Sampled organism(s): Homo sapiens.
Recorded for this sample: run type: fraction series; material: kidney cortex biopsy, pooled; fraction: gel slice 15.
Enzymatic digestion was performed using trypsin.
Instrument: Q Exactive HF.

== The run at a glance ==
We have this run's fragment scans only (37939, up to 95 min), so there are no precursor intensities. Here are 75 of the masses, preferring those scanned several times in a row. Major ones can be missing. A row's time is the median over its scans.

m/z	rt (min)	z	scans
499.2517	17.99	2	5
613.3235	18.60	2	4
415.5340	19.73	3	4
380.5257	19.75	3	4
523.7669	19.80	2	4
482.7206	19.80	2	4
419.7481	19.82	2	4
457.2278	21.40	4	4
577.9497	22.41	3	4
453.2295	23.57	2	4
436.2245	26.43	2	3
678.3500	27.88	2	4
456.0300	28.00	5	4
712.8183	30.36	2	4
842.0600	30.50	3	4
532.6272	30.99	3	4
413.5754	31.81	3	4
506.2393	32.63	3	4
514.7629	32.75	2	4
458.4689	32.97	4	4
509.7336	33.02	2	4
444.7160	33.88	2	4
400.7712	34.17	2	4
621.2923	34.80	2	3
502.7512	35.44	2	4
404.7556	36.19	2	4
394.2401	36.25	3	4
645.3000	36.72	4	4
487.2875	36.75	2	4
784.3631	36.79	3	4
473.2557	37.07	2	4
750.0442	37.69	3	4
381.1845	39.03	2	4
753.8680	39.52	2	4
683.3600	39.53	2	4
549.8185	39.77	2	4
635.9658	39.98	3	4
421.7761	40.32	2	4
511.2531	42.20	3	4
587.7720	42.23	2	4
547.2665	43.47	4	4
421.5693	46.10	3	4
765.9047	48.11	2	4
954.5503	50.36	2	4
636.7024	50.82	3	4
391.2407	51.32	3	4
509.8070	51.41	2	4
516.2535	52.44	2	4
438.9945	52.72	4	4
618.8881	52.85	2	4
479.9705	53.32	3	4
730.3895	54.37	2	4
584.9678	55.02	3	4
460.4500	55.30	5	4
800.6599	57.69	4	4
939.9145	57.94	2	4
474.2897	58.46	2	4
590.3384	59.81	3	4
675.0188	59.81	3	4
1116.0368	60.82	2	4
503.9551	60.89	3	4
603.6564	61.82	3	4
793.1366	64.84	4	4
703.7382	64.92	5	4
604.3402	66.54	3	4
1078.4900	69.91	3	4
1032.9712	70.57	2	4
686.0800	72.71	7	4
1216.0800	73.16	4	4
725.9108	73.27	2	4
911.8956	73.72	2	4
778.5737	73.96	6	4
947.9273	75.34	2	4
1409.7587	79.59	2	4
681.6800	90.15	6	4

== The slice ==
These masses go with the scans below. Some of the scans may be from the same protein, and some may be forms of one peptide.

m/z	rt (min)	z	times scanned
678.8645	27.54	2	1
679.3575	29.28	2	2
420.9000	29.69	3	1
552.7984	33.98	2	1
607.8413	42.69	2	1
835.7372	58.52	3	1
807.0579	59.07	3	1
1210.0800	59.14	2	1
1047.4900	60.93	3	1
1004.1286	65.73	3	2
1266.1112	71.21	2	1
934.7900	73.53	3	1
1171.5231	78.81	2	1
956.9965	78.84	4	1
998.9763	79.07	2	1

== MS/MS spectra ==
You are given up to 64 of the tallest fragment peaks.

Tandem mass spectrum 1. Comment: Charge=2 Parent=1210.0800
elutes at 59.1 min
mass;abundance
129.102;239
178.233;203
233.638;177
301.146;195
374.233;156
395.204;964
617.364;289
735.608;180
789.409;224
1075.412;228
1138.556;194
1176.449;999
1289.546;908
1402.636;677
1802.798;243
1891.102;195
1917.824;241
Peak assignments:
395.204	y3 +GYR
1075.412	y9
1289.546	y11 +IT
1402.636	y12 +I
1802.798	y16
1917.824	y17 +D
617.364	b5
789.409	b7 +GD
Match: KFLLDGDEVIITGYC(+57.02)QGDGYR (fairly high, 90%)
From: Fumarylacetoacetase (FAH, P16930)

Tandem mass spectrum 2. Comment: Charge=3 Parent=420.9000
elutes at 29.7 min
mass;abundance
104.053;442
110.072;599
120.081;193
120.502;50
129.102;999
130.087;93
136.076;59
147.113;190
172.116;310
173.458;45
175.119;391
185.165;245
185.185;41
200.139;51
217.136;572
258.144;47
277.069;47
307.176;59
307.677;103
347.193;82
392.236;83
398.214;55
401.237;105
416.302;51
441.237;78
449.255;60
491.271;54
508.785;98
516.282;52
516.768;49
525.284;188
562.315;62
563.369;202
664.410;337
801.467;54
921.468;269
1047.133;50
Peak assignments:
175.119	y1 +R
416.302	y3 +IK
563.369	y4 +F
664.410	y5 +T
801.467	y6 +H
401.237	y6^2
508.785	y8^2 +TN
200.139	y3-NH3^2
392.236	y6-H2O^2
449.255	y7-H2O^2
217.136	a2
104.053	immonium M
110.072	immonium H
120.081	immonium F
Match: MLTNHTFIKR (high, 99%)
From: Dual specificity mitogen-activated protein kinase kinase 2 (MAP2K2, P36507)

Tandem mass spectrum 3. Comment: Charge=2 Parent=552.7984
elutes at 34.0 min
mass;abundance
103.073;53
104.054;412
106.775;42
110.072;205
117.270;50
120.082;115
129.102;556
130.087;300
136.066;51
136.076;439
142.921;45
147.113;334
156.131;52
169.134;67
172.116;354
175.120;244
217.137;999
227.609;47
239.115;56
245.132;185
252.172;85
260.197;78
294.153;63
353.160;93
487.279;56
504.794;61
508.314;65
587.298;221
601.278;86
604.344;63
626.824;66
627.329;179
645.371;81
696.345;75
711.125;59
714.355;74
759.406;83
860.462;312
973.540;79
Peak assignments:
147.113	y1 +K
260.197	y2 +I
508.314	y4 +TF
645.371	y5 +H
759.406	y6 +N
860.462	y7 +T
973.540	y8 +L
487.279	y8^2
245.132	b2 +ML
129.102	y1-H2O
130.087	y1-NH3
217.137	a2
239.115	internal HT
353.160	internal TNH
104.054	immonium M
110.072	immonium H
120.082	immonium F
Match: MLTNHTFIK (high, 99%)
From: Dual specificity mitogen-activated protein kinase kinase 2 (MAP2K2, P36507)

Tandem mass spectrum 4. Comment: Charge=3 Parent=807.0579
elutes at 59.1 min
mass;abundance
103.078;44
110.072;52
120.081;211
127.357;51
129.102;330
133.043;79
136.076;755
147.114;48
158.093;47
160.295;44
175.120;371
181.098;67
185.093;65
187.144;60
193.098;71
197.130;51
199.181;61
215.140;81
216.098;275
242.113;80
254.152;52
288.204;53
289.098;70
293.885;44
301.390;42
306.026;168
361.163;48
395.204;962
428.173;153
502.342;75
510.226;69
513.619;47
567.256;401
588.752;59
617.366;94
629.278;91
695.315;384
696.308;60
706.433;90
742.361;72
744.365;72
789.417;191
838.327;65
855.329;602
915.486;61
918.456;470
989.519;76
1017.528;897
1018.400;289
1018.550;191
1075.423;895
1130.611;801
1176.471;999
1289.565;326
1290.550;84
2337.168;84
Same neutral mass as scan 1, in a different charge state and at about the same time. The peaks in common include scan 1's b5, b7, y3, y9 and y11.
Peak assignments:
175.120	y1 +R
395.204	y3 +GY
510.226	y4 +D
567.256	y5 +G
695.315	y6 +Q
855.329	y7 +C(+57.02)
428.173	y7^2
1018.400	y8 +Y
1075.423	y9 +G
1176.471	y10 +T
588.752	y10^2
1289.565	y11 +I
502.342	b4
617.366	b5 +D
789.417	b7 +GD
918.456	b8 +E
1017.528	b9 +V
1130.611	b10 +I
158.093	y1-NH3
838.327	y7-NH3
742.361	y13-H2O^2
187.144	internal IT-CO
197.130	internal IT-H2O
215.140	internal IT
289.098	internal C(+57.02)Q
120.081	immonium F
133.043	immonium C(cam)
136.076	immonium Y
Match: KFLLDGDEVIITGYC(+57.02)QGDGYR (high, 99%)
From: Fumarylacetoacetase (FAH, P16930)

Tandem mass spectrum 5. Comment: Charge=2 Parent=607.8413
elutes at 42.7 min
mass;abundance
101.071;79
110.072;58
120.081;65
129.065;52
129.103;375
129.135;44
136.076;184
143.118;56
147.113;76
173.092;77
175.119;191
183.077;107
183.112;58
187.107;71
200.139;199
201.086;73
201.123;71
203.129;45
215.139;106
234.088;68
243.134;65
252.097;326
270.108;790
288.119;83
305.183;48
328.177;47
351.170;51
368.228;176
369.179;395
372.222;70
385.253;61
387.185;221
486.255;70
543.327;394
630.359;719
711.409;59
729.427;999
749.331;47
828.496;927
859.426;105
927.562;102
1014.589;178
Peak assignments:
175.119	y1 +R
385.253	y3 +PI
543.327	y5 +GT
630.359	y6 +S
729.427	y7 +V
828.496	y8 +V
927.562	y9 +V
1014.589	y10 +S
201.086	b2 +(+42.01)-AS
288.119	b3 +S
387.185	b4 +V
486.255	b5 +V
368.228	y3-NH3
711.409	y7-H2O
183.077	b2-H2O
270.108	b3-H2O
369.179	b4-H2O
173.092	a2
187.107	internal SV
Match: (+42.01)-ASSVVVSGTPIR (fairly high, 85%)
From: Fumarylacetoacetase (FAH, P16930)

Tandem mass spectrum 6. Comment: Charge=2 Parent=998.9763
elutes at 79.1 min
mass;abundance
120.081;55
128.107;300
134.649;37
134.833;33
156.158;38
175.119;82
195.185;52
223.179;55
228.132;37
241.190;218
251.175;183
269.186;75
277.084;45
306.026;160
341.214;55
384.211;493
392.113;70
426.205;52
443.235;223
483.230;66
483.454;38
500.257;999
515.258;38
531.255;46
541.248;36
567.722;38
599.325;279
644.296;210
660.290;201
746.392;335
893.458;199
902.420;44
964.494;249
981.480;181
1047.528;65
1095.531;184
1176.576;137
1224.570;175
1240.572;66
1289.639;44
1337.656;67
Peak assignments:
175.119	y1 +R
443.235	y4 +PGN
500.257	y5 +G
599.325	y6 +V
746.392	y7 +F
893.458	y8 +F
964.494	y9 +A
1095.531	y10 +M
1224.570	y11 +E
1337.656	y12 +L
269.186	b2 +(+42.01)-LL
384.211	b3 +D
531.255	b4 +M(+15.99)
660.290	b5 +E
902.420	b7 +LE
426.205	y4-NH3
483.230	y5-NH3
251.175	b2-H2O
128.107	a1
241.190	a2
277.084	internal M(+15.99)E
392.113	internal DM(+15.99)E
120.081	immonium F
Match: (+42.01)-LLDM(+15.99)ELEMAFFVGPGNR (fairly high, 90%)
From: Fumarylacetoacetase (FAH, P16930)

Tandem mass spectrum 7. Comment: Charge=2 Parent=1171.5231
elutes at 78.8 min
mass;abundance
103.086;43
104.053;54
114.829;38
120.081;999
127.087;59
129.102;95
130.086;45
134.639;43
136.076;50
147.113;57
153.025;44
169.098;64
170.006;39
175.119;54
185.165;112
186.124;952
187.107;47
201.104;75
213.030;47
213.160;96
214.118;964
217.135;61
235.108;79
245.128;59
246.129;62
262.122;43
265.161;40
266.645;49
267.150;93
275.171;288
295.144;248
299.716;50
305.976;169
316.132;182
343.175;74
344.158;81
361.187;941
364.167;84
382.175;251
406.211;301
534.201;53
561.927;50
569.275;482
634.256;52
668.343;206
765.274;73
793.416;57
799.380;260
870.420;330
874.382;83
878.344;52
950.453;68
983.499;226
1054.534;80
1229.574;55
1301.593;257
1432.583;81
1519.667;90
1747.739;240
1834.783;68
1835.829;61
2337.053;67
Peak assignments:
147.113	y1 +K
275.171	y3 +GA
406.211	y4 +M
569.275	y5 +Y
668.343	y6 +V
799.380	y7 +M
870.420	y8 +A
983.499	y9 +L
1054.534	y10 +A
1301.593	y12 +SC(+57.02)
1519.667	y14 +SM
1747.739	y16 +PM
874.382	y16^2
1834.783	y17 +S
214.118	b2 +NV
361.187	b3 +F
129.102	y1-H2O
130.086	y1-NH3
343.175	b3-H2O
344.158	b3-NH3
186.124	a2
235.108	internal FS
267.150	internal FF-CO
295.144	internal FF
316.132	internal SPM
364.167	internal FFS-H2O
382.175	internal FFS
534.201	internal PMSMS
104.053	immonium M
120.081	immonium F
136.076	immonium Y
Match: NVFFSPMSMSC(+57.02)ALAMVYMGAK (fairly high, 90%)
From: Serpin B6 (SERPINB6, P35237)

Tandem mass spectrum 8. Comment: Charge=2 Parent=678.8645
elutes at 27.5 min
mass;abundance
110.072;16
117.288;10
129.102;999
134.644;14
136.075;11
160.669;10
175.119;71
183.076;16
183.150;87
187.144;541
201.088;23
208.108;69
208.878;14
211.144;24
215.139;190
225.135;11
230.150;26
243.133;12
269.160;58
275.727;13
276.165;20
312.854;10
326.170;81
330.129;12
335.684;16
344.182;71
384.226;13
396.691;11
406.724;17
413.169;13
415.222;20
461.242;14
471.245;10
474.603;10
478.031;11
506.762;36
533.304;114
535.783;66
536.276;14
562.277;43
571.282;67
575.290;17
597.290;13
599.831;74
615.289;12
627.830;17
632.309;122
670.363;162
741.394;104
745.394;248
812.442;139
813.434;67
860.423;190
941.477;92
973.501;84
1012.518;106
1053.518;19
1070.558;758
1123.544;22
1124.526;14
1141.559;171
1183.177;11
Peak assignments:
175.119	y1 +R
276.165	y2 +T
461.242	y4 +GQ
575.290	y5 +N
632.309	y6 +G
745.394	y7 +L
860.423	y8 +D
973.501	y9 +I
1070.558	y10 +P
535.783	y10^2
599.831	y11^2 +K
384.226	b4
615.289	y6-NH3
269.160	b3-H2O
326.170	internal PID
Match: GTKPIDLGNGQTR (high, 99%)
From: Fumarylacetoacetase (FAH, P16930)
Likely interfering peptide: TIEAEAAHGTVTR, 2+, precursor 678.35. Ions: b2 215.139, b3 344.182, y5 533.304, y6 670.363, y8 812.442, y9 941.477, y10 1012.518, y11 1141.559

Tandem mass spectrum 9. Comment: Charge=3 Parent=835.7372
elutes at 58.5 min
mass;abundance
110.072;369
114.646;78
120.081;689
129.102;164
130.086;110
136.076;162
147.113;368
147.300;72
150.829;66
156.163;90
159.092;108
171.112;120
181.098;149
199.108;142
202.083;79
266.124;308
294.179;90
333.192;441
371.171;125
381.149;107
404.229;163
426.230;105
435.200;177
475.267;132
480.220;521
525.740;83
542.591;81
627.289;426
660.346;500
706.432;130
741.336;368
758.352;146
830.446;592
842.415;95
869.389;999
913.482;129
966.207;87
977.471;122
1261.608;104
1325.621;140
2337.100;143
Peak assignments:
147.113	y1 +K
333.192	y2 +W
404.229	y3 +A
475.267	y4 +A
660.346	y6 +GQ
830.446	y8 +GL
1325.621	y12
266.124	b2 +HQ
381.149	b3 +D
480.220	b4 +V
627.289	b5 +F
741.336	b6 +N
371.171	b6^2
869.389	b7 +Q
435.200	b7^2
129.102	y1-H2O
130.086	y1-NH3
525.740	b9-NH3^2
171.112	internal GL
181.098	internal PT-H2O
199.108	internal PT
202.083	internal NS
110.072	immonium H
120.081	immonium F
159.092	immonium W
Match: HQDVFNQPTLNSFM(+15.99)GLGQAAWK (high, 99%)
From: Fumarylacetoacetase (FAH, P16930)

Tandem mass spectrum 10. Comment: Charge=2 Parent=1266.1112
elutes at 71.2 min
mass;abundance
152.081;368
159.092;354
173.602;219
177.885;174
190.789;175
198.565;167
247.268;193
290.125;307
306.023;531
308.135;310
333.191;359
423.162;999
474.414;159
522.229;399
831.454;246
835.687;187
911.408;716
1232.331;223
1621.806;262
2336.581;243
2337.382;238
Peak assignments:
333.191	y2 +WK
308.135	b2 +(+42.01)-HQ
423.162	b3 +D
522.229	b4 +V
911.408	b7 +FNQ
290.125	b2-H2O
152.081	a1
159.092	immonium W
Match: (+42.01)-HQDVFNQPTLNSFMGLGQAAWK (low, 40%)
From: Fumarylacetoacetase (FAH, P16930), if the peptide is right

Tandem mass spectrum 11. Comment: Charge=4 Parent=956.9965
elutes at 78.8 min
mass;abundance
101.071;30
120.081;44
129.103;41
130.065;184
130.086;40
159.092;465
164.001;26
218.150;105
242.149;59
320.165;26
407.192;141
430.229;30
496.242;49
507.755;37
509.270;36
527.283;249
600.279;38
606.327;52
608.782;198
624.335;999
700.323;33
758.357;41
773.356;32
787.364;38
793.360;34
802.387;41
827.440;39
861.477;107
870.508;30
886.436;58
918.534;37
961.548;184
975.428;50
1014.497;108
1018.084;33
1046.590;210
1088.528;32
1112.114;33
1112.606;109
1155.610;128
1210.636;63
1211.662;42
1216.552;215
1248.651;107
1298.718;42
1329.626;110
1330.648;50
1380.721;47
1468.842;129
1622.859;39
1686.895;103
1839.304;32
Peak assignments:
218.150	y2 +AK
430.229	y4 +PD
527.283	y5 +P
624.335	y6 +P
1210.636	y11
1622.859	y15
861.477	y16^2 +V
961.548	y18^2 +SL
1018.084	y19^2 +L
1046.590	y20^2 +G
1112.114	y21^2 +M
1155.610	y22^2 +S
1248.651	y23^2 +W
242.149	b2 +LQ
787.364	b7
886.436	b8 +V
1014.497	b9 +Q
507.755	b9^2
1216.552	b11 +SD
608.782	b11^2
1329.626	b12 +I
758.357	b13^2 +W
129.103	y1-H2O
130.086	y1-NH3
509.270	y5-H2O
606.327	y6-H2O
600.279	b11-NH3^2
793.360	b14-NH3^2
407.192	internal PPPD
101.071	immonium Q
159.092	immonium W
Match: LQGTHYSVQSDIWSMGLSLVELAVGRYPIPPPDAK (high, 99%)
From: Dual specificity mitogen-activated protein kinase kinase 2 (MAP2K2, P36507)

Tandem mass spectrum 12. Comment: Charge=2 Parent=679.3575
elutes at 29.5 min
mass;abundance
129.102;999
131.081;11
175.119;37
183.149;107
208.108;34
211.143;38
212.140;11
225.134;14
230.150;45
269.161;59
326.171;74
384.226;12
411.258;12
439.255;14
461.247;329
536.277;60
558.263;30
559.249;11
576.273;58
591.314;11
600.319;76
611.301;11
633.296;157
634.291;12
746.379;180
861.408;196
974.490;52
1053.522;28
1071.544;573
Relative to scan 8, the neutral mass is about 0.99 Da heavier. The peaks in common include scan 8's b4, y1 and y4. Shifted by that mass: scan 8's y5 to 576.273, y6 to 633.296, y7 to 746.379, y8 to 861.408, y9 to 974.490.
Peak assignments:
175.119	y1 +R
461.247	y4 +GQT
576.273	y5 +N(+0.98)
633.296	y6 +G
746.379	y7 +L
861.408	y8 +D
974.490	y9 +I
1071.544	y10 +P
536.277	y10^2
600.319	y11^2 +K
384.226	b4
558.263	y5-H2O
559.249	y5-NH3
591.314	y11-H2O^2
269.161	b3-H2O
131.081	a2
183.149	internal PI-CO
211.143	internal PI
212.140	internal TK-H2O
230.150	internal TK
326.171	internal PID
439.255	internal PIDL
611.301	internal PIDLGN(+0.98)
Match: GTKPIDLGN(+0.98)GQTR (high, 99%)
From: Fumarylacetoacetase (FAH, P16930)

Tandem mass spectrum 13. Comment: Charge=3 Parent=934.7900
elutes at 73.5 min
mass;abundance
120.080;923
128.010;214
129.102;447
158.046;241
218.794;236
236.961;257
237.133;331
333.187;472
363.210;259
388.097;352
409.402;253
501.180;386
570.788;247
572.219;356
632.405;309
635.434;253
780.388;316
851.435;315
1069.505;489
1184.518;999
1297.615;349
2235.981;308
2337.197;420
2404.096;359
Peak assignments:
333.187	y3 +GTR
780.388	y7
851.435	y8 +A
1069.505	y10 +SM
1297.615	y12 +ID
120.080	immonium F
Match: GEIKLC(+57.02)DFGVSGQLIDSMANSFVGTR picked at isotope +1 (low, 55%)
From: Dual specificity mitogen-activated protein kinase kinase 2 (MAP2K2, P36507) (or a close relative), if the peptide is right

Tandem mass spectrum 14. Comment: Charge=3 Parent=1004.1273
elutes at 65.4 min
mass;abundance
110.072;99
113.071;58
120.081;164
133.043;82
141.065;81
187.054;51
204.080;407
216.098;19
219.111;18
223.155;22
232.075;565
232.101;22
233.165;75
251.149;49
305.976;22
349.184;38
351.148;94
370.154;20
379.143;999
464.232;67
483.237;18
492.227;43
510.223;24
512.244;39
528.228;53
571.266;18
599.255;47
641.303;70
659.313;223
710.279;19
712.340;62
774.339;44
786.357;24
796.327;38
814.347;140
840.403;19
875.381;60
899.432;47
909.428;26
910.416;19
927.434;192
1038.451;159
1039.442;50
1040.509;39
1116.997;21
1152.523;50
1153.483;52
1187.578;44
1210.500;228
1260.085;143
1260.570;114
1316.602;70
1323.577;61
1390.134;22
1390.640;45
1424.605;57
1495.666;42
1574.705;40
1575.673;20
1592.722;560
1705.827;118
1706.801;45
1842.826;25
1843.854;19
Peak assignments:
349.184	y3 +SSR
512.244	y4 +Y
659.313	y5 +F
774.339	y6 +D
875.381	y7 +T
1038.451	y8 +Y
1153.483	y9 +D
1210.500	y10 +G
1323.577	y11 +I
1424.605	y12 +T
1495.666	y13 +A
1592.722	y14 +P
1705.827	y15 +L
1116.997	y20^2
1152.523	y21^2 +A
1260.085	y23^2 +SQ
1316.602	y24^2 +I
1390.134	y25^2 +F
232.075	b2 +C(+57.02)A
379.143	b3 +F
492.227	b4 +I
641.303	y5-H2O
1574.705	y14-H2O
1575.673	y14-NH3
133.043	a1
204.080	a2
351.148	a3
464.232	a4
216.098	internal SQ
219.111	internal AF
223.155	internal HL-CO
251.149	internal HL
370.154	internal TMH
483.237	internal TMHL
110.072	immonium H
120.081	immonium F
1390.640	y25^2+i
Match: C(+57.02)AFISQASATMHLPATIGDYTDFYSSR (high, 99%)
From: Fumarylacetoacetase (FAH, P16930)

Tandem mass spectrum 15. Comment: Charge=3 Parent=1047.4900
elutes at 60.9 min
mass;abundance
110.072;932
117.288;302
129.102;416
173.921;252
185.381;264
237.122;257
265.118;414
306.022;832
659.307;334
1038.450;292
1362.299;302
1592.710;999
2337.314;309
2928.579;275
Peak assignments:
659.307	y5
1038.450	y8 +YTD
1592.710	y14
237.122	internal YT-CO
265.118	internal YT
110.072	immonium H
Match: KC(+57.02)AFISQASATMHLPATIGDYTDFYSSR picked at isotope +2 (low, 45%); else KC(+57.02)AFISQ(+0.98)ASATMHLPATIGDYTDFYSSR picked at isotope +1 (very low, 10%)
Deamidation and a 13C precursor both add about 1 Da.
From: Fumarylacetoacetase (FAH, P16930), if the peptide is right

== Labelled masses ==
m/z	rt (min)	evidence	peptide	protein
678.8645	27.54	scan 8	GTKPIDLGNGQTR	FAH
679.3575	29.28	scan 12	GTKPIDLGN(+0.98)GQTR	FAH
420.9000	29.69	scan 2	MLTNHTFIKR	MAP2K2
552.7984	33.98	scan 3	MLTNHTFIK	MAP2K2
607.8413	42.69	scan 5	(+42.01)-ASSVVVSGTPIR	FAH
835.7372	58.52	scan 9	HQDVFNQPTLNSFM(+15.99)GLGQAAWK	FAH
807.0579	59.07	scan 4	KFLLDGDEVIITGYC(+57.02)QGDGYR	FAH
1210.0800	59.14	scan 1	KFLLDGDEVIITGYC(+57.02)QGDGYR	FAH
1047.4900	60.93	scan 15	KC(+57.02)AFISQASATMHLPATIGDYTDFYSSR picked at isotope +2 (only a guess)	FAH, if the peptide is right
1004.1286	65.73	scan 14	C(+57.02)AFISQASATMHLPATIGDYTDFYSSR	FAH
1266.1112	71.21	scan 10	(+42.01)-HQDVFNQPTLNSFMGLGQAAWK (only a guess)	FAH, if the peptide is right
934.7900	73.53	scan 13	GEIKLC(+57.02)DFGVSGQLIDSMANSFVGTR picked at isotope +1 (uncertain)	MAP2K2 (or a close relative), if the peptide is right
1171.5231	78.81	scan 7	NVFFSPMSMSC(+57.02)ALAMVYMGAK	SERPINB6
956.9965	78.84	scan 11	LQGTHYSVQSDIWSMGLSLVELAVGRYPIPPPDAK	MAP2K2
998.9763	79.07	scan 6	(+42.01)-LLDM(+15.99)ELEMAFFVGPGNR	FAH

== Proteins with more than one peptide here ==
- Scans 1, 4, 5, 6, 8, 9, 12 and 14: 6 peptides of Fumarylacetoacetase (FAH, P16930). These scans cover residues 58-79, 105-131, 163-174, 195-211 and 369-402 of its 419 residues. Scans 10 and 15 may belong here too.
- Scans 2, 3 and 11: 3 peptides of Dual specificity mitogen-activated protein kinase kinase 2 (MAP2K2, P36507). These scans cover residues 239-273 and 362-371 of its 400 residues. Scan 13 may belong here too.